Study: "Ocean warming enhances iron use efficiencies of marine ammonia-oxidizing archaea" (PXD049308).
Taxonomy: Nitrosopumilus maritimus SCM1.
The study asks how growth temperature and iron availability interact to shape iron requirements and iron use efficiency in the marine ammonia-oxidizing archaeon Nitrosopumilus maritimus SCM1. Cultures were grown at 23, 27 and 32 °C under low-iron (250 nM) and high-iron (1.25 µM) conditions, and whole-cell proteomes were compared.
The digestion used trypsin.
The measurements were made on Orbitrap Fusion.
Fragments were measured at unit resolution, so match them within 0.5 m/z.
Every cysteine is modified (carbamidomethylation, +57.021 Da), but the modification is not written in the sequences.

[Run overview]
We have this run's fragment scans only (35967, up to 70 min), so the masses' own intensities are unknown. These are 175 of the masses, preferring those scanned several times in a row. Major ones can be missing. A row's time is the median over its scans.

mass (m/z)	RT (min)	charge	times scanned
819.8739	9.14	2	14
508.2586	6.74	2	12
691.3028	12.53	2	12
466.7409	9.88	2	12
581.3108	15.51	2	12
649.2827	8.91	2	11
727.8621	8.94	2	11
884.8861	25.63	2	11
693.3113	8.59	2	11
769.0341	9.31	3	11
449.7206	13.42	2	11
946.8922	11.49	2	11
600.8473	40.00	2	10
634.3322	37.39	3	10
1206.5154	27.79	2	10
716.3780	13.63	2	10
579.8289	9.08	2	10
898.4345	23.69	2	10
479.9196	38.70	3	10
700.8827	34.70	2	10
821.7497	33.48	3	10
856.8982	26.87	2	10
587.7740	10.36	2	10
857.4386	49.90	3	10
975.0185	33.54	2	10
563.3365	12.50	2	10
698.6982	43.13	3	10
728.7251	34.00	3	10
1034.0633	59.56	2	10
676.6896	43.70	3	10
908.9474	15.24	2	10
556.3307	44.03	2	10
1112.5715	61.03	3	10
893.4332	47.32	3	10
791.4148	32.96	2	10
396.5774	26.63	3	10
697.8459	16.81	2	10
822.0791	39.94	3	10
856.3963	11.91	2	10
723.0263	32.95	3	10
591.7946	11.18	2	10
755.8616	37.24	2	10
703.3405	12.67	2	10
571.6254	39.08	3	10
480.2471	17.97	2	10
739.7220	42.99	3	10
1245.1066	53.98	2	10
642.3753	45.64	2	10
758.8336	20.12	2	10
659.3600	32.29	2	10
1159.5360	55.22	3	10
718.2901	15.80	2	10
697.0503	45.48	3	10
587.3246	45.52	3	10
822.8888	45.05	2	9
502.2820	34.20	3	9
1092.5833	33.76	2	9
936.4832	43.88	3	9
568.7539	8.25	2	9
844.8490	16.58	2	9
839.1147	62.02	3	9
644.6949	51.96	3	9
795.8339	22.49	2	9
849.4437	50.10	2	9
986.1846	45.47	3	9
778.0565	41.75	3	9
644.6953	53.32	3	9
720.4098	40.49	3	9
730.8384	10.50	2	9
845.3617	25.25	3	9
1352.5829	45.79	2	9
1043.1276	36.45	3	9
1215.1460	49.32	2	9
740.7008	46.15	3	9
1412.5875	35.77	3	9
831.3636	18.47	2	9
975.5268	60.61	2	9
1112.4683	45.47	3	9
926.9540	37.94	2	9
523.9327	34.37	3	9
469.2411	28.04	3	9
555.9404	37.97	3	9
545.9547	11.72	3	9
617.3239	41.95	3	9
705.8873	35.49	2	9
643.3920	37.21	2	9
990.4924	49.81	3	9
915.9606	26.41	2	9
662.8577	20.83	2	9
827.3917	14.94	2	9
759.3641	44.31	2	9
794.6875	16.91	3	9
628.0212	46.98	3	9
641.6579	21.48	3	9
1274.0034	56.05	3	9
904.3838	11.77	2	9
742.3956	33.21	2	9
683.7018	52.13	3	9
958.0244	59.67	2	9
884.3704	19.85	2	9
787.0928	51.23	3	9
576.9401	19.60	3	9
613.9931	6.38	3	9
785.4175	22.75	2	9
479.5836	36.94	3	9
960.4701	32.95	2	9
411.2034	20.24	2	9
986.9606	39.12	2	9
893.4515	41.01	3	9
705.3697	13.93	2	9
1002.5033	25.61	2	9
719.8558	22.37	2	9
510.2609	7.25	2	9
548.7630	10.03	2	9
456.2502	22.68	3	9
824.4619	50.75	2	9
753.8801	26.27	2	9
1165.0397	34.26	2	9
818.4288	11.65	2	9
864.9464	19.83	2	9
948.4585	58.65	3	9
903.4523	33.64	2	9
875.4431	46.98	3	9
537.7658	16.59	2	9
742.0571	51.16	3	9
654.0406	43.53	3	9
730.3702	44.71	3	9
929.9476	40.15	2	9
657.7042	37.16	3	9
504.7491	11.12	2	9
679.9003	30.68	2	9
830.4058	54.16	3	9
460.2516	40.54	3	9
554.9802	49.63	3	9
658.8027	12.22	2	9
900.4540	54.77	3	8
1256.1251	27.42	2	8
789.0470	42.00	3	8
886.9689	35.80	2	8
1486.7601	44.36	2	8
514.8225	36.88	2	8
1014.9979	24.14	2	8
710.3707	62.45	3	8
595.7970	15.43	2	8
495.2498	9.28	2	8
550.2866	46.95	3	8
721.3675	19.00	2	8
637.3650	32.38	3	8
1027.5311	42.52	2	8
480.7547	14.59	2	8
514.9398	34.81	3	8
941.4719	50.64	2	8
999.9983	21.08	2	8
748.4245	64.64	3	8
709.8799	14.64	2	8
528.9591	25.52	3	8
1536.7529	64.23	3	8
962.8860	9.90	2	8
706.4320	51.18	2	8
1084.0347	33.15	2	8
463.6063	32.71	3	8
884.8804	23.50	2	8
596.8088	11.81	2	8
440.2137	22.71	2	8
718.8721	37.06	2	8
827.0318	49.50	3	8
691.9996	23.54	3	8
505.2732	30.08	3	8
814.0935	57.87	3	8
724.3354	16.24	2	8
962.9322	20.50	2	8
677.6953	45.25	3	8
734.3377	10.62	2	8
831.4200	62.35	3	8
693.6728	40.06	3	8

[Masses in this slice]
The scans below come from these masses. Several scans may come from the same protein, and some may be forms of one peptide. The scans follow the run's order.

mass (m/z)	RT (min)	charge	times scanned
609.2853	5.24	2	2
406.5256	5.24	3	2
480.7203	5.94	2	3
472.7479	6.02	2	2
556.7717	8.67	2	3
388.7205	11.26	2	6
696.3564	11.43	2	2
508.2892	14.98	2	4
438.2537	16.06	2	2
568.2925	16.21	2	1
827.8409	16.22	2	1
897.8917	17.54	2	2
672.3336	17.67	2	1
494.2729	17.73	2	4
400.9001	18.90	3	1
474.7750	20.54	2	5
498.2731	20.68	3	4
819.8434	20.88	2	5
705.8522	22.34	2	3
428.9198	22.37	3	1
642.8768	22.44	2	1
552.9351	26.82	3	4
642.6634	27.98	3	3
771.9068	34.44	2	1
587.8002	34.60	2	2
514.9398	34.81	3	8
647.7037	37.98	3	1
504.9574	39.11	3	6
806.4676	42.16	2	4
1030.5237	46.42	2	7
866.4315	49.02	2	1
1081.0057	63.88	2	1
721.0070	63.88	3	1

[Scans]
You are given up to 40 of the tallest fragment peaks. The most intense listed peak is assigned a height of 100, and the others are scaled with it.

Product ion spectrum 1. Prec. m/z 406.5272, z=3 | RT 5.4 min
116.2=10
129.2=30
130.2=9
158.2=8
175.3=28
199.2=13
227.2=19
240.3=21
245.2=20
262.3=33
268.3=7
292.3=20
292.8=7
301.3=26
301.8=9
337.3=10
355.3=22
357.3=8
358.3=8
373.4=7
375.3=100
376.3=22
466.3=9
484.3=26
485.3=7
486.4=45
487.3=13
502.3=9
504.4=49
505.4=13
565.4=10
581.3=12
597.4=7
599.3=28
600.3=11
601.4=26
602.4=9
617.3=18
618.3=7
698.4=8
Best match: EKDEDPELSR
Confidence: high, 99%
Other candidates: -
Fragment ions:
| m/z | ion |
|---|---|
| 175.3 | y1 |
| 240.3 | b2-H2O |
| 245.2 | y2-NH3 |
| 262.3 | y2 |
| 301.3 | y5(2+) |
| 355.3 | b3-H2O |
| 357.3 | y3-H2O |
| 373.4 | b3 |
| 375.3 | y3 |
| 376.3 | y3 13C |
| 484.3 | b4-H2O |
| 486.4 | y4-H2O |
| 502.3 | b4 |
| 504.4 | y4 |
| 505.4 | y4 13C |
| 599.3 | b5-H2O |
| 600.3 | b5-H2O 13C |
| 601.4 | y5 |
| 602.4 | y5 13C |
| 617.3 | b5 |
| 618.3 | b5 13C |
| 698.4 | y6-H2O |

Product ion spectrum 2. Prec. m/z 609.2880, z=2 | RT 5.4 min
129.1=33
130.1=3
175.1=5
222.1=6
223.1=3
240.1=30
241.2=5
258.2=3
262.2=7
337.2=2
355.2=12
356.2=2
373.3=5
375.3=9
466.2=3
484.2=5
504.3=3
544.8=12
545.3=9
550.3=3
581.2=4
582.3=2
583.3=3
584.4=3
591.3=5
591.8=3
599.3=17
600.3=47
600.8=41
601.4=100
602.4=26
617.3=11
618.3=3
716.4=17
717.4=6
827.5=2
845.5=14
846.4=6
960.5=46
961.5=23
Same neutral mass as scan 1, in a different charge state and at about the same time. Recurring here: that scan's b3, b5, y1, y2, y3, y4 and y5.
Best match: EKDEDPELSR
Confidence: high, 99%
Other candidates: -
Fragment ions:
| m/z | ion |
|---|---|
| 175.1 | y1 |
| 240.1 | b2-H2O |
| 258.2 | b2 |
| 262.2 | y2 |
| 355.2 | b3-H2O |
| 373.3 | b3 |
| 375.3 | y3 |
| 484.2 | b4-H2O |
| 504.3 | y4 |
| 544.8 | y9(2+) |
| 583.3 | y5-H2O |
| 584.4 | y5-NH3 |
| 599.3 | b5-H2O |
| 600.3 | precursor-H2O(2+) |
| 601.4 | y5 |
| 602.4 | y5 13C |
| 617.3 | b5 |
| 618.3 | b5 13C |
| 716.4 | y6 |
| 717.4 | y6 13C |
| 827.5 | y7-H2O |
| 845.5 | y7 |
| 846.4 | y7 13C |
| 960.5 | y8 |
| 961.5 | y8 13C |

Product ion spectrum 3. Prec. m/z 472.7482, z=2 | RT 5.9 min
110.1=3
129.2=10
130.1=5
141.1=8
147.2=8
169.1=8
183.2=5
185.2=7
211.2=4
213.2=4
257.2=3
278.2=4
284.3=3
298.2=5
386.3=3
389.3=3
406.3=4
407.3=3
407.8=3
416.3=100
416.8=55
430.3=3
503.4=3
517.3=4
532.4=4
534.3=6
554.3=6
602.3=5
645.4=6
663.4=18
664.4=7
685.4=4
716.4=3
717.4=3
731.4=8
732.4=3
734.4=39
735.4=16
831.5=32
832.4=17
Best match: IPAEQQMK
Confidence: high, 99%
Other candidates: -
Fragment ions:
| m/z | ion |
|---|---|
| 129.2 | y1-H2O |
| 147.2 | y1 |
| 183.2 | a2 |
| 211.2 | b2 |
| 278.2 | y2 |
| 389.3 | y3-NH3 |
| 406.3 | y3 |
| 416.3 | y7(2+) |
| 517.3 | y4-NH3 |
| 534.3 | y4 |
| 645.4 | y5-H2O |
| 663.4 | y5 |
| 664.4 | y5 13C |
| 716.4 | y6-H2O |
| 717.4 | y6-NH3 |
| 734.4 | y6 |
| 735.4 | y6 13C |
| 831.5 | y7 |
| 832.4 | y7 13C |

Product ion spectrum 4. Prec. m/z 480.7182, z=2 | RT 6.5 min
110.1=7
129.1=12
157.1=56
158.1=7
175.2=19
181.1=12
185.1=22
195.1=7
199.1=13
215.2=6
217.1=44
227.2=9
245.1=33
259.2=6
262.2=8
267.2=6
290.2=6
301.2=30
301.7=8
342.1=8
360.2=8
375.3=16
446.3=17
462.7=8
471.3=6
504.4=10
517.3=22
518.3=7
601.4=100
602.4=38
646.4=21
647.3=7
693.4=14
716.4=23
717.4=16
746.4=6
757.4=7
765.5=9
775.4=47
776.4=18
Against scan 1, this peptide measures about 257.14 Da lighter. The peaks in common include scan 1's y1, y2, y3, y4, y5 and y5(2+). Moved by the same mass: scan 1's b4 to 245.1 (b2 here), b5 to 360.2 (b3 here).
Best match: DEDPELSR
Confidence: high, 99%
Other candidates: -
Fragment ions:
| m/z | ion |
|---|---|
| 157.1 | y1-H2O |
| 175.2 | y1 |
| 217.1 | a2 |
| 227.2 | b2-H2O |
| 245.1 | b2 |
| 262.2 | y2 |
| 301.2 | y5(2+) |
| 342.1 | b3-H2O |
| 360.2 | b3 |
| 375.3 | y3 |
| 504.4 | y4 |
| 601.4 | y5 |
| 602.4 | y5 13C |
| 716.4 | y6 |

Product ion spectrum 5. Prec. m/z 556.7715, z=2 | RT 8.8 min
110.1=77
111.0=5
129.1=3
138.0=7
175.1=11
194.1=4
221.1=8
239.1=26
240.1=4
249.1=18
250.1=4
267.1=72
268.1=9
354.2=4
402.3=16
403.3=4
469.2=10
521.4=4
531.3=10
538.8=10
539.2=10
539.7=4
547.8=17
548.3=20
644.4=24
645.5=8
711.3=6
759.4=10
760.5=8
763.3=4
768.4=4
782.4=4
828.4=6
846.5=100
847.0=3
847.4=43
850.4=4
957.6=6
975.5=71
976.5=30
Best match: HESDIEGLGR
Confidence: high, 99%
Other candidates: -
Fragment ions:
| m/z | ion |
|---|---|
| 175.1 | y1 |
| 239.1 | a2 |
| 249.1 | b2-H2O |
| 267.1 | b2 |
| 354.2 | b3 |
| 402.3 | y4 |
| 403.3 | y4 13C |
| 469.2 | b4 |
| 531.3 | y5 |
| 547.8 | precursor-H2O(2+) |
| 644.4 | y6 |
| 645.5 | y6 13C |
| 711.3 | b6 |
| 759.4 | y7 |
| 768.4 | b7 |
| 828.4 | y8-H2O |
| 846.5 | y8 |
| 957.6 | y9-H2O |
| 975.5 | y9 |
| 976.5 | y9 13C |

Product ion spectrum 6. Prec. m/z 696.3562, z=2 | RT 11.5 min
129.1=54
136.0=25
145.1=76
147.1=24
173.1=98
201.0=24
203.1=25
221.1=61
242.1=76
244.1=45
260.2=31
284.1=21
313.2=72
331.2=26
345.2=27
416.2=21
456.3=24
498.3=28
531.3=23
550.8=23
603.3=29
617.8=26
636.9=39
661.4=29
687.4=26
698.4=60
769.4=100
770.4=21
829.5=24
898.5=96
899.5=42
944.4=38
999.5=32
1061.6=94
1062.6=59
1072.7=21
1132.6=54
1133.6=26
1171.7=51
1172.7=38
Best match: TAAETNQLDKVTT
Confidence: high, 99%
Other candidates: -
Fragment ions:
| m/z | ion |
|---|---|
| 145.1 | a2 |
| 173.1 | b2 |
| 203.1 | y2-H2O |
| 221.1 | y2 |
| 244.1 | b3 |
| 345.2 | a4 |
| 456.3 | b5-H2O |
| 636.9 | b12(2+) or y12-H2O(2+) |
| 687.4 | precursor-H2O(2+) |
| 829.5 | b8 |
| 944.4 | b9 |
| 1171.7 | b11 |
| 1172.7 | b11 13C |

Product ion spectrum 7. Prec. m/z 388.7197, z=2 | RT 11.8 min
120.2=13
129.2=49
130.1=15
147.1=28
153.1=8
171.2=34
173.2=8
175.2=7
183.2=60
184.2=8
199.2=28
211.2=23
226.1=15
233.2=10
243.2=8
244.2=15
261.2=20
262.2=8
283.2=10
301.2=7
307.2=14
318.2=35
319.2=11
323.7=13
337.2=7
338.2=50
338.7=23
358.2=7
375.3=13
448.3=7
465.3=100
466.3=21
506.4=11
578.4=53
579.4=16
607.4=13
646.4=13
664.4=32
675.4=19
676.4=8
Best match: TPIFGNK
Confidence: high, 99%
Other candidates: -
Fragment ions:
| m/z | ion |
|---|---|
| 120.2 | immonium F |
| 129.2 | y1-H2O |
| 147.1 | y1 |
| 171.2 | a2 |
| 199.2 | b2 |
| 233.2 | y4(2+) |
| 243.2 | y2-H2O |
| 244.2 | y2-NH3 |
| 261.2 | y2 |
| 301.2 | y3-NH3 |
| 318.2 | y3 |
| 338.2 | y6(2+) |
| 448.3 | y4-NH3 |
| 465.3 | y4 |
| 466.3 | y4 13C |
| 578.4 | y5 |
| 579.4 | y5 13C |
| 675.4 | y6 |
| 676.4 | y6 13C |

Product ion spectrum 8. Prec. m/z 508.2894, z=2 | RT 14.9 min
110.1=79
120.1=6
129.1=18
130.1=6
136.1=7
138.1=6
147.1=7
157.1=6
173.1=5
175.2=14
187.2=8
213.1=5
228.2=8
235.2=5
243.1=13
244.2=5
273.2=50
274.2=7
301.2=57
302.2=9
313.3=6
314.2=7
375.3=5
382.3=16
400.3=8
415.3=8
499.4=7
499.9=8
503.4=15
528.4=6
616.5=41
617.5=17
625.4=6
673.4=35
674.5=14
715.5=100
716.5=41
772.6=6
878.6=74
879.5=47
Best match: HYVLQSLR
Confidence: high, 99%
Other candidates: -
Fragment ions:
| m/z | ion |
|---|---|
| 136.1 | immonium Y |
| 157.1 | y1-H2O |
| 175.2 | y1 |
| 243.1 | y4-H2O(2+) |
| 273.2 | a2 |
| 301.2 | b2 |
| 375.3 | y3 |
| 382.3 | b3-H2O |
| 400.3 | b3 |
| 499.4 | precursor-H2O(2+) |
| 503.4 | y4 |
| 616.5 | y5 |
| 617.5 | y5 13C |
| 715.5 | y6 |
| 716.5 | y6 13C |
| 878.6 | y7 |
| 879.5 | y7 13C |

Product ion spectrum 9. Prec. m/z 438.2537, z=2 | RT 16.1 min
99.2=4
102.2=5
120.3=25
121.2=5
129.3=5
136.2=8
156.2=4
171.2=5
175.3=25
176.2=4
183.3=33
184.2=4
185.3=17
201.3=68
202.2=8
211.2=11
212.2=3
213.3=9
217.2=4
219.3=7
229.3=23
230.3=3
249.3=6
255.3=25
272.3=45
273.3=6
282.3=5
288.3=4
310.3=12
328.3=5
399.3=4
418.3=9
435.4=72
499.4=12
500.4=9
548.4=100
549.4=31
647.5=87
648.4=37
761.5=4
Best match: EVVLYPR
Confidence: high, 99%
Other candidates: -
Fragment ions:
| m/z | ion |
|---|---|
| 102.2 | a1 |
| 136.2 | immonium Y |
| 175.3 | y1 |
| 201.3 | a2 |
| 211.2 | b2-H2O |
| 229.3 | b2 |
| 255.3 | y2-NH3 |
| 272.3 | y2 |
| 310.3 | b3-H2O |
| 328.3 | b3 |
| 418.3 | y3-NH3 |
| 435.4 | y3 |
| 548.4 | y4 |
| 549.4 | y4 13C |
| 647.5 | y5 |
| 648.4 | y5 13C |

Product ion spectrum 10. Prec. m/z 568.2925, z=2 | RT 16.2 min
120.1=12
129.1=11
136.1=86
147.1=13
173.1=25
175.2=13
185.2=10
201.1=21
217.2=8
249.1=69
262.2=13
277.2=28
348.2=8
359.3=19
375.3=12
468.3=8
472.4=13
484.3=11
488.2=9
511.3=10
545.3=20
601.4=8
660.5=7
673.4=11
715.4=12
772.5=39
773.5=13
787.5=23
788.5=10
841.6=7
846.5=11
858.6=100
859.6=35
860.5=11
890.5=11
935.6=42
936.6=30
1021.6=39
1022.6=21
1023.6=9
Best match: AEYGNEIAIR
Confidence: high, 99%
Other candidates: -
Fragment ions:
| m/z | ion |
|---|---|
| 136.1 | immonium Y |
| 173.1 | a2 |
| 175.2 | y1 |
| 201.1 | b2 |
| 359.3 | y3 |
| 468.3 | y8(2+) |
| 472.4 | y4 |
| 601.4 | y5 |
| 715.4 | y6 |
| 772.5 | y7 |
| 773.5 | y7 13C |
| 935.6 | y8 |
| 936.6 | y8 13C |

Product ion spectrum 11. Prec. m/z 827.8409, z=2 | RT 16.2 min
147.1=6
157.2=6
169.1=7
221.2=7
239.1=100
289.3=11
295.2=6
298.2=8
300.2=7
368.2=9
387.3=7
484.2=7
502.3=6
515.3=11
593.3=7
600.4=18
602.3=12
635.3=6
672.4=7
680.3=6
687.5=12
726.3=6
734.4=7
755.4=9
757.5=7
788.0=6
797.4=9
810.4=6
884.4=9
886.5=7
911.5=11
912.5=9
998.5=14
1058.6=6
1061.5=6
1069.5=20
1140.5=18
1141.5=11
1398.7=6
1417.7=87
Best match: GYFM[Oxidation]AANEDDYNTK
Confidence: high, 99%
Other candidates: -
Fragment ions:
| m/z | ion |
|---|---|
| 147.1 | y1 |
| 221.2 | b2 |
| 368.2 | b3 |
| 515.3 | b4 |
| 635.3 | y11-H2O(2+) |
| 755.4 | y6 |
| 884.4 | y7 |
| 998.5 | y8 |
| 1069.5 | y9 |
| 1140.5 | y10 |
| 1141.5 | y10 13C |

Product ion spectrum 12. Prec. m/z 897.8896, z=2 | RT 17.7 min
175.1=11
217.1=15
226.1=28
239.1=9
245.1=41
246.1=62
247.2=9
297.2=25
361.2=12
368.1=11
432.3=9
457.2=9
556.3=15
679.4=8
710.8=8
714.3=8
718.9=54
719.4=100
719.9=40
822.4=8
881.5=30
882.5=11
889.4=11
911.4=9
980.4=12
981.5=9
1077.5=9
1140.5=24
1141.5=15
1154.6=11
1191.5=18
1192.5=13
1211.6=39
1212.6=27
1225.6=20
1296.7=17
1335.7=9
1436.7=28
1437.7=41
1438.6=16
Best match: GYFMAANEDDYNTKR
Confidence: fairly high, 90%
Other candidates: -
Fragment ions:
| m/z | ion |
|---|---|
| 175.1 | y1 |
| 368.1 | b3 |
| 714.3 | y12(2+) |
| 911.4 | y7 |
| 1154.6 | y9 |
| 1225.6 | y10 |
| 1296.7 | y11 |

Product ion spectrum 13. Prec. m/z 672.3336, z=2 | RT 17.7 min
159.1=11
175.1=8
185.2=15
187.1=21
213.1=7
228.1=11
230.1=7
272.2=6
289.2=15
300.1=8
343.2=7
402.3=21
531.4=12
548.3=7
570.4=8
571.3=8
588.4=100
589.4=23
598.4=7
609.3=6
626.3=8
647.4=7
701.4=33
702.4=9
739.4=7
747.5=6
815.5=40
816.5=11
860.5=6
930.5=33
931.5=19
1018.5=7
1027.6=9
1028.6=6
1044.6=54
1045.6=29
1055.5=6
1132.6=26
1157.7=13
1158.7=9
Best match: GELNDNLGEINR
Confidence: high, 99%
Other candidates: -
Fragment ions:
| m/z | ion |
|---|---|
| 159.1 | a2 |
| 175.1 | y1 |
| 187.1 | b2 |
| 289.2 | y2 |
| 300.1 | b3 |
| 402.3 | y3 |
| 531.4 | y4 |
| 588.4 | y5 |
| 589.4 | y5 13C |
| 626.3 | b6-NH3 |
| 701.4 | y6 |
| 702.4 | y6 13C |
| 739.4 | b7-NH3 |
| 815.5 | y7 |
| 816.5 | y7 13C |
| 930.5 | y8 |
| 931.5 | y8 13C |
| 1027.6 | a10 or y9-NH3 |
| 1044.6 | y9 |
| 1045.6 | y9 13C |
| 1055.5 | b10 |
| 1157.7 | y10 |
| 1158.7 | y10 13C |

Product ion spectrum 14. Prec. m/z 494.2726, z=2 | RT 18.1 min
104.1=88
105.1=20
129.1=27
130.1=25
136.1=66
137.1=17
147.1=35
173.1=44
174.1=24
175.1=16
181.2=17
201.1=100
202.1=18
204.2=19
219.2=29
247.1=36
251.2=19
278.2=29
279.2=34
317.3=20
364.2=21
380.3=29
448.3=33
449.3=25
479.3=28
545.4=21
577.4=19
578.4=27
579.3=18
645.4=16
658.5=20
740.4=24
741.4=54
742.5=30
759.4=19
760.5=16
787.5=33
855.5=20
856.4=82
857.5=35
Best match: AEEIEVLGK
Confidence: high, 99%
Other candidates: -
Fragment ions:
| m/z | ion |
|---|---|
| 129.1 | y1-H2O |
| 147.1 | y1 |
| 173.1 | a2 |
| 201.1 | b2 |
| 204.2 | y2 |
| 317.3 | y3 |
| 545.4 | y5 |
| 658.5 | y6 |
| 787.5 | y7 |

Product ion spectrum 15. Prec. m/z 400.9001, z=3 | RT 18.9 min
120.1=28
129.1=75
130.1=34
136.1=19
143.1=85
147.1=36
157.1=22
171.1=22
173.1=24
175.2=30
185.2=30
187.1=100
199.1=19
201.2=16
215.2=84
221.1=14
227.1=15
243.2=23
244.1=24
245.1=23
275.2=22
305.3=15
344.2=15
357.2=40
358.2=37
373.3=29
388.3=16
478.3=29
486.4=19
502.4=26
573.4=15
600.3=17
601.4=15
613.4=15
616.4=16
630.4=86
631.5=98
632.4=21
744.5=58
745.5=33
Best match: LEDVIENLKK
Confidence: high, 99%
Other candidates: -
Fragment ions:
| m/z | ion |
|---|---|
| 129.1 | y1-H2O |
| 147.1 | y1 |
| 215.2 | a2 |
| 243.2 | b2 |
| 275.2 | y2 |
| 388.3 | y3 |
| 502.4 | y4 |
| 613.4 | y5-H2O |
| 631.5 | y5 |
| 632.4 | y5 13C |
| 744.5 | y6 |
| 745.5 | y6 13C |

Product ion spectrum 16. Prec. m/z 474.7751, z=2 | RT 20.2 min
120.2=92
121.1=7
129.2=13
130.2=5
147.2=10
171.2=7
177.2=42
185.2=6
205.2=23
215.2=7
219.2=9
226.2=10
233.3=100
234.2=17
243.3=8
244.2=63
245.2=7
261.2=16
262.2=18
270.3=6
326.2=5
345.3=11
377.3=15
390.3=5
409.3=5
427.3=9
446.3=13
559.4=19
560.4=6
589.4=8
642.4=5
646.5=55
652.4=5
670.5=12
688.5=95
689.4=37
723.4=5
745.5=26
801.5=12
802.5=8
Best match: FIEITTPK
Confidence: high, 99%
Other candidates: -
Fragment ions:
| m/z | ion |
|---|---|
| 129.2 | y1-H2O |
| 147.2 | y1 |
| 226.2 | y2-H2O |
| 233.3 | a2 |
| 243.3 | b2-H2O |
| 244.2 | y2 |
| 261.2 | b2 |
| 345.3 | y3 |
| 390.3 | b3 |
| 446.3 | y4 |
| 559.4 | y5 |
| 560.4 | y5 13C |
| 670.5 | y6-H2O |
| 688.5 | y6 |
| 689.4 | y6 13C |
| 801.5 | y7 |

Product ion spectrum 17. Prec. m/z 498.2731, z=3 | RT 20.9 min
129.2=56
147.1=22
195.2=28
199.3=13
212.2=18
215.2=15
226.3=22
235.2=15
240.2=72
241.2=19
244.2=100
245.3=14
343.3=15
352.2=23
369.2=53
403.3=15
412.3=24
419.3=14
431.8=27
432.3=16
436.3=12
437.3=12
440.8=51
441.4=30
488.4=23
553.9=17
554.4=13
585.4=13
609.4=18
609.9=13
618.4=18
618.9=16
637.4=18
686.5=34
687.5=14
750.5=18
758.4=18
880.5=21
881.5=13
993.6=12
Best match: EQEIIGHTIEVPK
Confidence: high, 99%
Other candidates: -
Fragment ions:
| m/z | ion |
|---|---|
| 129.2 | y1-H2O |
| 147.1 | y1 |
| 226.3 | y2-H2O |
| 240.2 | b2-H2O |
| 244.2 | y2 |
| 343.3 | y3 |
| 369.2 | b3-H2O |
| 403.3 | y7-H2O(2+) |
| 412.3 | y7(2+) |
| 431.8 | y8-H2O(2+) |
| 440.8 | y8(2+) |
| 488.4 | y9-H2O(2+) |
| 553.9 | y10(2+) |
| 585.4 | y5 |
| 609.4 | y11-H2O(2+) |
| 618.4 | y11(2+) |
| 686.5 | y6 |
| 687.5 | y6 13C |
| 880.5 | y8 |
| 881.5 | y8 13C |
| 993.6 | y9 |

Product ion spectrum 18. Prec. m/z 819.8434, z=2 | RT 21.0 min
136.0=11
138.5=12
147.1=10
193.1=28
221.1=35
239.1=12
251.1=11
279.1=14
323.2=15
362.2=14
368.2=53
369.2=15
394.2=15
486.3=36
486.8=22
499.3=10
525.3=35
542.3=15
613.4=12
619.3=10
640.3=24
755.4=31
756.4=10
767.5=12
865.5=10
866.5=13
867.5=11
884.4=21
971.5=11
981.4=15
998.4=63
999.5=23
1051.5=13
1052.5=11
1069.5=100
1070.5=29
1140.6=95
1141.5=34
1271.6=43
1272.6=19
Compared with scan 11, the neutral mass is about 16.00 Da lighter. Shared peaks include that scan's b2, b3, y1, y8, y9 and y10. Shifted by that mass: that scan's b4 to 499.3.
Best match: GYFMAANEDDYNTK
Confidence: high, 99%
Other candidates: -
Fragment ions:
| m/z | ion |
|---|---|
| 136.0 | immonium Y |
| 147.1 | y1 |
| 193.1 | a2 |
| 221.1 | b2 |
| 362.2 | y3 |
| 368.2 | b3 |
| 369.2 | b3 13C |
| 499.3 | b4 |
| 525.3 | y4 |
| 542.3 | a5 |
| 613.4 | a6 |
| 640.3 | y5 |
| 755.4 | y6 or b7 |
| 884.4 | y7 or b8 |
| 981.4 | b9-H2O or y8-NH3 |
| 998.4 | y8 |
| 999.5 | b9 |
| 1051.5 | y9-H2O |
| 1069.5 | y9 |
| 1070.5 | y9 13C |
| 1140.6 | y10 |
| 1141.5 | y10 13C |
| 1271.6 | y11 |
| 1272.6 | y11 13C |

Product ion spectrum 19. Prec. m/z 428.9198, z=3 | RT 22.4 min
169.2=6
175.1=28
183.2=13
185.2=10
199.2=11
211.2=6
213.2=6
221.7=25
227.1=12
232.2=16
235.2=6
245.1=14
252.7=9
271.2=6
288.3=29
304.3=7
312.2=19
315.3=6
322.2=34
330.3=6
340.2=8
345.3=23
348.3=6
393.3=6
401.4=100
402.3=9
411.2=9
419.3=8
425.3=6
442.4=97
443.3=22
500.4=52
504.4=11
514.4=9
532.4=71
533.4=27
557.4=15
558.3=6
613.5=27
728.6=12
Best match: AIHPLPVDPIGR
Confidence: high, 99%
Other candidates: -
Fragment ions:
| m/z | ion |
|---|---|
| 175.1 | y1 |
| 185.2 | b2 |
| 221.7 | y4(2+) |
| 232.2 | y2 |
| 304.3 | b3-H2O |
| 315.3 | b6(2+) |
| 322.2 | b3 |
| 345.3 | y3 |
| 401.4 | b4-H2O |
| 402.3 | b4-H2O 13C |
| 419.3 | b4 |
| 442.4 | y4 |
| 443.3 | y4 13C |
| 504.4 | a5 |
| 514.4 | b5-H2O |
| 532.4 | b5 |
| 533.4 | b5 13C |
| 557.4 | y5 |
| 558.3 | y5 13C |
| 728.6 | b7 |

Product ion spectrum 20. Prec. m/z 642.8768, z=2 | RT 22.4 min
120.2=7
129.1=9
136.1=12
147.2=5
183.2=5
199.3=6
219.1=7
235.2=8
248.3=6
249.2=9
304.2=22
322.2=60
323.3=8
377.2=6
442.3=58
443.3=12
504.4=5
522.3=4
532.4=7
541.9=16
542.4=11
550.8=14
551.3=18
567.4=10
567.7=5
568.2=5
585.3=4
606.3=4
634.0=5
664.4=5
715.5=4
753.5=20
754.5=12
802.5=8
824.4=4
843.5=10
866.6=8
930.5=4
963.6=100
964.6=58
Same neutral mass as scan 19, in a different charge state and at about the same time. The peaks in common include that scan's b3, b5 and y4.
Best match: AIHPLPVDPIGR
Confidence: fairly high, 90%
Other candidates: -
Fragment ions:
| m/z | ion |
|---|---|
| 304.2 | b3-H2O |
| 322.2 | b3 |
| 377.2 | y7(2+) |
| 442.3 | y4 |
| 443.3 | y4 13C |
| 504.4 | a5 |
| 532.4 | b5 |
| 541.9 | y10-H2O(2+) |
| 551.3 | y10(2+) |
| 634.0 | precursor-H2O(2+) |
| 753.5 | y7 |
| 754.5 | y7 13C |
| 843.5 | b8 |
| 866.6 | y8 |
| 963.6 | y9 |
| 964.6 | y9 13C |

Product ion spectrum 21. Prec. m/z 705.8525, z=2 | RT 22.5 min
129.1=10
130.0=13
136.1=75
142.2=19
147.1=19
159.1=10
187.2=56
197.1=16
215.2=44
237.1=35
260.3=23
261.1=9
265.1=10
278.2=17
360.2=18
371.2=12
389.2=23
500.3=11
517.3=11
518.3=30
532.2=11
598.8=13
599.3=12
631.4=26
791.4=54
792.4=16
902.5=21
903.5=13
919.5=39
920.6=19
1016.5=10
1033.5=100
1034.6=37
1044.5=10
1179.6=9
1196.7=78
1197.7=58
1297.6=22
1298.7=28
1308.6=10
Best match: ITYNQCIEELK
Confidence: high, 99%
Other candidates: -
Fragment ions:
| m/z | ion |
|---|---|
| 129.1 | y1-H2O |
| 130.0 | y1-NH3 |
| 136.1 | immonium Y |
| 147.1 | y1 |
| 187.2 | a2 |
| 197.1 | b2-H2O |
| 215.2 | b2 |
| 260.3 | y2 |
| 360.2 | b3-H2O |
| 371.2 | y3-H2O |
| 389.2 | y3 |
| 500.3 | y4-H2O |
| 517.3 | y8(2+) |
| 518.3 | y4 |
| 598.8 | y9(2+) |
| 631.4 | y5 |
| 791.4 | y6 |
| 792.4 | y6 13C |
| 902.5 | y7-NH3 |
| 903.5 | y7-NH3 13C |
| 919.5 | y7 |
| 920.6 | y7 13C |
| 1016.5 | y8-NH3 |
| 1033.5 | y8 |
| 1034.6 | y8 13C |
| 1179.6 | y9-NH3 |
| 1196.7 | y9 |
| 1197.7 | y9 13C |
| 1297.6 | y10 |

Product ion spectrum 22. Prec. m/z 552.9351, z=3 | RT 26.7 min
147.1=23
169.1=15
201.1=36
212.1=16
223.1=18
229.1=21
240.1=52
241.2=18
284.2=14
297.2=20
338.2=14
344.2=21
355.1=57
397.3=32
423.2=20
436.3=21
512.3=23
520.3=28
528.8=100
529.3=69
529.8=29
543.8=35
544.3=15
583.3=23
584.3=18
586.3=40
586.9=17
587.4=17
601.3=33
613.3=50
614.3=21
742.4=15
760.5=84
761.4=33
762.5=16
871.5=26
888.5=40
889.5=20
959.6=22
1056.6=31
Best match: EQDLDPAQFTDHLK
Confidence: high, 99%
Other candidates: -
Fragment ions:
| m/z | ion |
|---|---|
| 147.1 | y1 |
| 297.2 | y7(3+) |
| 397.3 | y3 |
| 512.3 | y4 |
| 528.8 | y9(2+) |
| 583.3 | b5-H2O |
| 586.3 | y10(2+) |
| 601.3 | b5 |
| 613.3 | y5 |
| 614.3 | y5 13C |
| 742.4 | y6-H2O |
| 760.5 | y6 |
| 761.4 | y6 13C |
| 871.5 | y7-NH3 |
| 888.5 | y7 |
| 889.5 | y7 13C |
| 959.6 | y8 |
| 1056.6 | y9 |

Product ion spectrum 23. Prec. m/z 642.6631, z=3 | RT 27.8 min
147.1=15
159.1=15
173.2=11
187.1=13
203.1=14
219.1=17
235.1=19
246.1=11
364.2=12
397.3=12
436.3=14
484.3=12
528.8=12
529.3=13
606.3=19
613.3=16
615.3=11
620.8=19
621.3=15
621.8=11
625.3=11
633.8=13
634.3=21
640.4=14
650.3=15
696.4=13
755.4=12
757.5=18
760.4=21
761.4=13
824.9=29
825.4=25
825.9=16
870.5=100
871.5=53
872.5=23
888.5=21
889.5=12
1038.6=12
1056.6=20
Against scan 22, this peptide measures about 269.18 Da heavier. Recurring here: scan 22's y1, y3, y5, y6, y7, y9 and y9(2+). Moved by the same mass: scan 22's b5 to 870.5 (b7 here).
Best match: LREQDLDPAQFTDHLK
Confidence: high, 99%
Other candidates: -
Fragment ions:
| m/z | ion |
|---|---|
| 147.1 | y1 |
| 397.3 | y3 |
| 484.3 | b8(2+) |
| 528.8 | y9(2+) |
| 613.3 | y5 |
| 625.3 | b5-NH3 |
| 755.4 | b6 |
| 760.4 | y6 |
| 761.4 | y6 13C |
| 870.5 | b7 |
| 871.5 | b7 13C |
| 888.5 | y7 |
| 889.5 | y7 13C |
| 1038.6 | b9 |
| 1056.6 | y9 |

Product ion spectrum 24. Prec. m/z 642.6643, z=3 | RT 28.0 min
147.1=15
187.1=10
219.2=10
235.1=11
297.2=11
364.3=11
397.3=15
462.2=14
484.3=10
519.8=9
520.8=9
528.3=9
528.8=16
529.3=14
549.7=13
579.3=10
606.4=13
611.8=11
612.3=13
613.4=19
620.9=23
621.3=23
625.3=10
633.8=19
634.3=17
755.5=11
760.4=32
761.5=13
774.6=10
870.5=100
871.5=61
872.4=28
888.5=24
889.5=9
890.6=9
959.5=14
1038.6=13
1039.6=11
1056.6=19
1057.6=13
The same precursor as scan 23 and at about the same time. Recurring here: scan 23's b9, y1, y3, y5, y6, y7, y9 and y9(2+).
Best match: LREQDLDPAQFTDHLK
Confidence: high, 99%
Other candidates: -
Fragment ions:
| m/z | ion |
|---|---|
| 147.1 | y1 |
| 397.3 | y3 |
| 484.3 | b8(2+) |
| 519.8 | b9(2+) or y9-H2O(2+) |
| 528.8 | y9(2+) |
| 613.4 | y5 |
| 625.3 | b5-NH3 |
| 633.8 | y11-H2O(2+) |
| 755.5 | b6 |
| 760.4 | y6 |
| 761.5 | y6 13C |
| 870.5 | b7 |
| 871.5 | b7 13C |
| 888.5 | y7 |
| 889.5 | y7 13C |
| 959.5 | y8 |
| 1038.6 | b9 |
| 1039.6 | b9 13C |
| 1056.6 | y9 |
| 1057.6 | y9 13C |

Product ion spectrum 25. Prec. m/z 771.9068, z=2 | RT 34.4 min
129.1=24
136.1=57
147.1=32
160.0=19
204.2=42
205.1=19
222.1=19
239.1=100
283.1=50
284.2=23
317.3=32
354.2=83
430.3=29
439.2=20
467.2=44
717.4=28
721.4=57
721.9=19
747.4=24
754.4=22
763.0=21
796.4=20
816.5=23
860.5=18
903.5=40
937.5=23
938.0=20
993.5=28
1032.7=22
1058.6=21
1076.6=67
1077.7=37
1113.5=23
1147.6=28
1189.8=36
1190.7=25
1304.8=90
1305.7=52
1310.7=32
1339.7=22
Best match: THDISELTSELIGK
Confidence: high, 99%
Other candidates: -
Fragment ions:
| m/z | ion |
|---|---|
| 129.1 | y1-H2O |
| 147.1 | y1 |
| 204.2 | y2 |
| 222.1 | b2-NH3 |
| 239.1 | b2 |
| 317.3 | y3 |
| 354.2 | b3 |
| 430.3 | y4 |
| 439.2 | a4 |
| 467.2 | b4 |
| 721.4 | y13(2+) |
| 747.4 | y7 |
| 763.0 | precursor-H2O(2+) |
| 796.4 | b7 |
| 860.5 | y8 |
| 1058.6 | y10-H2O |
| 1076.6 | y10 |
| 1077.7 | y10 13C |
| 1113.5 | b10 |
| 1189.8 | y11 |
| 1190.7 | y11 13C |
| 1304.8 | y12 |
| 1305.7 | y12 13C |
| 1339.7 | b12 |

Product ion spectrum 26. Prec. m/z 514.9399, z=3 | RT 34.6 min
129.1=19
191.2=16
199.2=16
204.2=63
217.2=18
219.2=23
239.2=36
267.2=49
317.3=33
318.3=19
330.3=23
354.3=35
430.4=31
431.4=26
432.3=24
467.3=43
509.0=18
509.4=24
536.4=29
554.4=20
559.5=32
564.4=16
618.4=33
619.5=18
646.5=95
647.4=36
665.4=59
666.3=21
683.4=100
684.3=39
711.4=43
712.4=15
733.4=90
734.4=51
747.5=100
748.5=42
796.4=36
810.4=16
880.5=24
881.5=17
The same neutral mass as scan 25, at another charge and at about the same time. Shared peaks include that scan's b2, b3, b4, b7, y2, y3, y4 and y7.
Best match: THDISELTSELIGK
Confidence: high, 99%
Other candidates: -
Fragment ions:
| m/z | ion |
|---|---|
| 129.1 | y1-H2O |
| 204.2 | y2 |
| 239.2 | b2 |
| 317.3 | y3 |
| 354.3 | b3 |
| 430.4 | y4 |
| 467.3 | b4 |
| 509.4 | precursor-H2O(3+) |
| 536.4 | b5-H2O |
| 554.4 | b5 |
| 559.5 | y5 |
| 646.5 | y6 |
| 647.4 | y6 13C |
| 665.4 | b6-H2O |
| 666.3 | b6-H2O 13C |
| 683.4 | b6 |
| 684.3 | b6 13C |
| 747.5 | y7 |
| 748.5 | y7 13C |
| 796.4 | b7 |

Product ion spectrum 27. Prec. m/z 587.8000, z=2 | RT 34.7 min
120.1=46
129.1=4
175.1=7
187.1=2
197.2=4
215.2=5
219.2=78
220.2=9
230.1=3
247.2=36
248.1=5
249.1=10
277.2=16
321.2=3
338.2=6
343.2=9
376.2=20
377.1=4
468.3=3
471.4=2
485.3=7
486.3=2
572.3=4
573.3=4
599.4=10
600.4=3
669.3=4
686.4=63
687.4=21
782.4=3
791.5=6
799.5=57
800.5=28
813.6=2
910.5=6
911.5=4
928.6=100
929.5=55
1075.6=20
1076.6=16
Best match: VFEISNFYR
Confidence: high, 99%
Other candidates: -
Fragment ions:
| m/z | ion |
|---|---|
| 120.1 | immonium F |
| 175.1 | y1 |
| 219.2 | a2 |
| 230.1 | b2-NH3 |
| 247.2 | b2 |
| 321.2 | y2-NH3 |
| 338.2 | y2 |
| 376.2 | b3 |
| 377.1 | b3 13C |
| 468.3 | y3-NH3 |
| 471.4 | b4-H2O |
| 485.3 | y3 |
| 486.3 | y3 13C |
| 599.4 | y4 |
| 600.4 | y4 13C |
| 669.3 | y5-NH3 |
| 686.4 | y5 |
| 687.4 | y5 13C |
| 782.4 | y6-NH3 |
| 799.5 | y6 |
| 800.5 | y6 13C |
| 910.5 | y7-H2O |
| 928.6 | y7 |
| 929.5 | y7 13C |
| 1075.6 | y8 |
| 1076.6 | y8 13C |

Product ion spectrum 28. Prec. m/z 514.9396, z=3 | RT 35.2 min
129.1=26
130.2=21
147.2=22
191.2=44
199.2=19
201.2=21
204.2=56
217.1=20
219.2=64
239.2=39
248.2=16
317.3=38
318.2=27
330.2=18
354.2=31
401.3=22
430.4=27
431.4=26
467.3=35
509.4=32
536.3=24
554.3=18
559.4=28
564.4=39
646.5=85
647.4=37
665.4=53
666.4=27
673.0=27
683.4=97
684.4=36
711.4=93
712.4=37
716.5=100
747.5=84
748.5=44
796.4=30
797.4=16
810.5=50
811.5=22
Same precursor as scan 26. The peaks in common include that scan's b6, b7, y2, y3, y4, y5, y6 and y7.
Best match: THDISELTSELIGK
Confidence: high, 99%
Other candidates: -
Fragment ions:
| m/z | ion |
|---|---|
| 129.1 | y1-H2O |
| 147.2 | y1 |
| 204.2 | y2 |
| 239.2 | b2 |
| 317.3 | y3 |
| 354.2 | b3 |
| 430.4 | y4 |
| 467.3 | b4 |
| 509.4 | precursor-H2O(3+) |
| 536.3 | b5-H2O |
| 554.3 | b5 |
| 559.4 | y5 |
| 646.5 | y6 |
| 647.4 | y6 13C |
| 665.4 | b6-H2O |
| 666.4 | b6-H2O 13C |
| 683.4 | b6 |
| 684.4 | b6 13C |
| 747.5 | y7 |
| 748.5 | y7 13C |
| 796.4 | b7 |
| 797.4 | b7 13C |

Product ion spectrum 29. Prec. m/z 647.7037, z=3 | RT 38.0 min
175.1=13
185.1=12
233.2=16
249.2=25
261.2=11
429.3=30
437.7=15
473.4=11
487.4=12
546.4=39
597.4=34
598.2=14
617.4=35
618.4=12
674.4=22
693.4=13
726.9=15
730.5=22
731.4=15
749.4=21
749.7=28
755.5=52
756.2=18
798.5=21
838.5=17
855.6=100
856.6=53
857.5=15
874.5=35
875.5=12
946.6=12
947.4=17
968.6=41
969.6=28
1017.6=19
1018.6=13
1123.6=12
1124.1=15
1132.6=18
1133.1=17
Best match: SNKVPSFNVIGNSPLVLR
Confidence: fairly high, 90%
Other candidates: -
Fragment ions:
| m/z | ion |
|---|---|
| 175.1 | y1 |
| 185.1 | b2-NH3 |
| 429.3 | b4 |
| 437.7 | b8(2+) |
| 487.4 | b9(2+) |
| 597.4 | y5 |
| 798.5 | y7 |
| 838.5 | y8-NH3 |
| 855.6 | y8 |
| 856.6 | y8 13C |
| 874.5 | b8 |
| 875.5 | b8 13C |
| 968.6 | y9 |
| 969.6 | y9 13C |

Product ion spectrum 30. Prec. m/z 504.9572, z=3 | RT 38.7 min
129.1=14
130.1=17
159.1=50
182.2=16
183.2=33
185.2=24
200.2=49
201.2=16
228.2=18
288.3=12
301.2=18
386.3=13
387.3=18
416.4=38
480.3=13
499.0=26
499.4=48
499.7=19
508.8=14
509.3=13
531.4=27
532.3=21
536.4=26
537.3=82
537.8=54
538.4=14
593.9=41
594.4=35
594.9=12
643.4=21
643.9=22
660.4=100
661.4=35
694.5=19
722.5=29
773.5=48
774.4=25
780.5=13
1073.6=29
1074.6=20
Best match: QVVLGGWIEDLRK
Confidence: high, 99%
Other candidates: -
Fragment ions:
| m/z | ion |
|---|---|
| 129.1 | y1-H2O |
| 130.1 | y1-NH3 |
| 159.1 | immonium W |
| 200.2 | a2 |
| 228.2 | b2 |
| 387.3 | y6(2+) |
| 416.4 | y3 |
| 480.3 | y7(2+) or b5-NH3 |
| 499.4 | precursor-H2O(3+) |
| 508.8 | y8(2+) |
| 531.4 | y4 |
| 536.4 | b6-H2O |
| 537.3 | y9(2+) |
| 593.9 | y10(2+) |
| 643.4 | y5-NH3 or y11(2+) |
| 660.4 | y5 |
| 661.4 | y5 13C |
| 722.5 | b7-H2O |
| 773.5 | y6 |
| 774.4 | y6 13C |
| 1073.6 | y9 |
| 1074.6 | y9 13C |

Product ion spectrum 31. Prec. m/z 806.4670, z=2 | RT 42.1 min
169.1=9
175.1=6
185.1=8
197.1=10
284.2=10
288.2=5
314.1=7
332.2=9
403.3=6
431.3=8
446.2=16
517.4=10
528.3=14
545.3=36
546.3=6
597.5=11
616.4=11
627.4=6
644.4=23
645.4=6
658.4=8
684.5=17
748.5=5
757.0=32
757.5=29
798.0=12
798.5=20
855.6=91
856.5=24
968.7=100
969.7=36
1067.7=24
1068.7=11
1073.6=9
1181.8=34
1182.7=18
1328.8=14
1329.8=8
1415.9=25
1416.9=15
Against scan 29, the neutral mass is about 329.17 Da lighter. Shared peaks include scan 29's y1, y5, y7, y8 and y9. Moved by the same mass: scan 29's b8 to 545.3 (b5 here).
Best match: VPSFNVIGNSPLVLR
Confidence: high, 99%
Other candidates: -
Fragment ions:
| m/z | ion |
|---|---|
| 169.1 | a2 |
| 175.1 | y1 |
| 197.1 | b2 |
| 284.2 | b3 |
| 288.2 | y2 |
| 403.3 | a4 |
| 431.3 | b4 |
| 517.4 | a5 |
| 528.3 | b5-NH3 |
| 545.3 | b5 |
| 546.3 | b5 13C |
| 597.5 | y5 |
| 616.4 | a6 |
| 627.4 | b6-NH3 |
| 644.4 | b6 |
| 645.4 | b6 13C |
| 684.5 | y6 |
| 757.0 | y14(2+) |
| 757.5 | b7 |
| 798.5 | y7 |
| 855.6 | y8 |
| 856.5 | y8 13C |
| 968.7 | y9 |
| 969.7 | y9 13C |
| 1067.7 | y10 |
| 1068.7 | y10 13C |
| 1181.8 | y11 |
| 1182.7 | y11 13C |
| 1328.8 | y12 |
| 1329.8 | y12 13C |
| 1415.9 | y13 |
| 1416.9 | y13 13C |

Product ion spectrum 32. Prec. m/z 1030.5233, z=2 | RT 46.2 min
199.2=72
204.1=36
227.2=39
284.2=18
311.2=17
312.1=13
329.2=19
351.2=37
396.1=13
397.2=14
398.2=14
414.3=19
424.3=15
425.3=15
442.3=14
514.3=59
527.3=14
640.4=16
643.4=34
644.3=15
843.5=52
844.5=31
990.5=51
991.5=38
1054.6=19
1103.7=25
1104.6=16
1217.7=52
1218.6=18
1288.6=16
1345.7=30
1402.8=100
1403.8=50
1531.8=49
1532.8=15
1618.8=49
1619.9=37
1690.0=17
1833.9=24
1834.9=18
Best match: IIGSASEGGANLFSLEYFGK
Confidence: high, 99%
Other candidates: -
Fragment ions:
| m/z | ion |
|---|---|
| 199.2 | a2 |
| 204.1 | y2 |
| 227.2 | b2 |
| 284.2 | b3 |
| 351.2 | y3 |
| 414.3 | a5 |
| 424.3 | b5-H2O |
| 425.3 | b5-NH3 |
| 442.3 | b5 |
| 514.3 | y4 |
| 640.4 | b7-H2O |
| 643.4 | y5 |
| 644.3 | y5 13C |
| 843.5 | y7 or b10 |
| 990.5 | y8 |
| 991.5 | y8 13C |
| 1103.7 | y9 |
| 1104.6 | y9 13C |
| 1217.7 | y10 |
| 1218.6 | y10 13C |
| 1288.6 | y11 |
| 1345.7 | y12 |
| 1402.8 | y13 |
| 1403.8 | y13 13C |
| 1531.8 | y14 |
| 1532.8 | y14 13C |
| 1618.8 | y15 |
| 1619.9 | y15 13C |
| 1690.0 | y16 |
| 1833.9 | y18 |
| 1834.9 | y18 13C |

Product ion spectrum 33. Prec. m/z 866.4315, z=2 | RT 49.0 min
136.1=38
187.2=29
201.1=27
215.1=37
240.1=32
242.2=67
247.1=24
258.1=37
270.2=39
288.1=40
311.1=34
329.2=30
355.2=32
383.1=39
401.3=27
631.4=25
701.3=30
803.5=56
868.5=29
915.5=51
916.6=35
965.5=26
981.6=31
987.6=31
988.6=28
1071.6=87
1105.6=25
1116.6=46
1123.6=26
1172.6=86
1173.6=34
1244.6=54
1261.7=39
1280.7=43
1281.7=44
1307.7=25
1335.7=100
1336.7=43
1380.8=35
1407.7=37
Best match: no confident match

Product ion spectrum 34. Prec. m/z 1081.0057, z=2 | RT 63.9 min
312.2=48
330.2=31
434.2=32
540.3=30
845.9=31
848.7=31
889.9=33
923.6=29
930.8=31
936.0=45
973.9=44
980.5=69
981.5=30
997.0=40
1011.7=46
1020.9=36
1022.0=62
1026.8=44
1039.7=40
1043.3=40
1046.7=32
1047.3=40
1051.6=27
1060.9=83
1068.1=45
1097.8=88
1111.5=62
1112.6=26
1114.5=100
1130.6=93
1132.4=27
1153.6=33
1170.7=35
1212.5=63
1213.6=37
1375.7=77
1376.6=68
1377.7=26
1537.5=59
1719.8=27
Best match: ESLLDEVYTMGENFVEASK
Confidence: fairly high, 90%
Other candidates: -
Fragment ions:
| m/z | ion |
|---|---|
| 312.2 | b3-H2O |
| 330.2 | b3 |
| 434.2 | y4 |
| 540.3 | b5-H2O |
| 923.6 | y8 |
| 980.5 | y9 |
| 981.5 | y9 13C |
| 1111.5 | y10 |
| 1112.6 | y10 13C |
| 1212.5 | y11 |
| 1213.6 | y11 13C |
| 1375.7 | y12 |
| 1376.6 | y12 13C |

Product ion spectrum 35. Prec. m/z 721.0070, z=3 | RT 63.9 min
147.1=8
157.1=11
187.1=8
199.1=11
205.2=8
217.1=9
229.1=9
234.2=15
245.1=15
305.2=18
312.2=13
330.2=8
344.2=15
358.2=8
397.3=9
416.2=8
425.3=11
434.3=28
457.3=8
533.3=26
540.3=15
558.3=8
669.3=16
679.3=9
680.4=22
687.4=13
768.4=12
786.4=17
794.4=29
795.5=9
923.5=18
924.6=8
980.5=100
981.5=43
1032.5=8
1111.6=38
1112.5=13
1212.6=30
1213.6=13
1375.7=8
Same neutral mass as scan 34, in a different charge state and at about the same time. The peaks in common include scan 34's b3, y4, y8, y9, y10, y11 and y12.
Best match: ESLLDEVYTMGENFVEASK
Confidence: high, 99%
Other candidates: -
Fragment ions:
| m/z | ion |
|---|---|
| 147.1 | y1 |
| 199.1 | b2-H2O |
| 217.1 | b2 |
| 234.2 | y2 |
| 305.2 | y3 |
| 312.2 | b3-H2O |
| 330.2 | b3 |
| 344.2 | b6(2+) |
| 416.2 | y4-H2O |
| 425.3 | b4-H2O |
| 434.3 | y4 |
| 533.3 | y5 |
| 540.3 | b5-H2O |
| 558.3 | b5 |
| 669.3 | b6-H2O |
| 679.3 | y12-H2O(2+) |
| 680.4 | y6 |
| 687.4 | b6 |
| 768.4 | b7-H2O |
| 786.4 | b7 |
| 794.4 | y7 |
| 795.5 | y7 13C |
| 923.5 | y8 |
| 924.6 | y8 13C |
| 980.5 | y9 |
| 981.5 | y9 13C |
| 1032.5 | b9-H2O |
| 1111.6 | y10 |
| 1112.5 | y10 13C |
| 1212.6 | y11 |
| 1213.6 | y11 13C |
| 1375.7 | y12 |

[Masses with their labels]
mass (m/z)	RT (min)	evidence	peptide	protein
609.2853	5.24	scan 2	EKDEDPELSR	aspS
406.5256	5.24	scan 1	EKDEDPELSR	aspS
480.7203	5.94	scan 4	DEDPELSR	aspS
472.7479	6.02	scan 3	IPAEQQMK	purP
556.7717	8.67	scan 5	HESDIEGLGR	purP
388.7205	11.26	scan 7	TPIFGNK	purP
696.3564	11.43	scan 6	TAAETNQLDKVTT	purP
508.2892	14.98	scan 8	HYVLQSLR	aspS
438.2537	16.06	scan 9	EVVLYPR	aspS
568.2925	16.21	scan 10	AEYGNEIAIR	tRNA (guanine(26)-N(2))-dimethyltransferase (A9A3M8)
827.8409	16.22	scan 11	GYFM[Oxidation]AANEDDYNTK	purP
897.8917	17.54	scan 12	GYFMAANEDDYNTKR	purP
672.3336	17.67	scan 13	GELNDNLGEINR	aspS
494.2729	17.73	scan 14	AEEIEVLGK	aspS
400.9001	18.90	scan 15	LEDVIENLKK	tRNA (guanine(26)-N(2))-dimethyltransferase (A9A3M8)
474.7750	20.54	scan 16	FIEITTPK	aspS
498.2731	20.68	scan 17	EQEIIGHTIEVPK	aspS
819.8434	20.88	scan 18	GYFMAANEDDYNTK	purP
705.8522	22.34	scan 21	ITYNQCIEELK	aspS
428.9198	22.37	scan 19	AIHPLPVDPIGR	aspS
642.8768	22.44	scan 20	AIHPLPVDPIGR	aspS
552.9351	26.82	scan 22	EQDLDPAQFTDHLK	aspS
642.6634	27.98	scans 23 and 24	LREQDLDPAQFTDHLK	aspS
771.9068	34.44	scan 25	THDISELTSELIGK	aspS
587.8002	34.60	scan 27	VFEISNFYR	aspS
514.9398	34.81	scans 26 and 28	THDISELTSELIGK	aspS
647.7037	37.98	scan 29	SNKVPSFNVIGNSPLVLR	purP
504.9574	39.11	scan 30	QVVLGGWIEDLRK	aspS
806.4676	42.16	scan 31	VPSFNVIGNSPLVLR	purP
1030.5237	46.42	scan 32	IIGSASEGGANLFSLEYFGK	aspS
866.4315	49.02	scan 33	unlabelled	-
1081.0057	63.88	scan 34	ESLLDEVYTMGENFVEASK	purP
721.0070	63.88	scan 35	ESLLDEVYTMGENFVEASK	purP

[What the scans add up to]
- Scans 1, 2, 4, 8, 9, 13, 14, 16, 17, 19, 20, 21, 22, 23, 24, 25, 26, 27, 28, 30 and 32: 16 peptides of Aspartate--tRNA ligase (aspS, A9A4I4). These scans cover residues 6-32, 54-65, 89-109, 138-145, 153-180, 202-210, 260-272, 278-288, 332-341, 369-384 and 415-421 of its 428 residues.
- Scans 3, 5, 6, 7, 11, 12, 18, 29, 31, 34 and 35: 9 peptides of 5-formaminoimidazole-4-carboxamide-1-(beta)-D-ribofuranosyl 5'-monophosphate synthetase (purP, A9A1D3). These scans cover residues 92-98, 147-161, 209-263 and 329-341 of its 341 residues.
- Scans 10 and 15: 2 peptides of tRNA (guanine(26)-N(2))-dimethyltransferase (Nmar_1394, A9A3M8). These scans cover residues 191-200 and 341-350 of its 382 residues.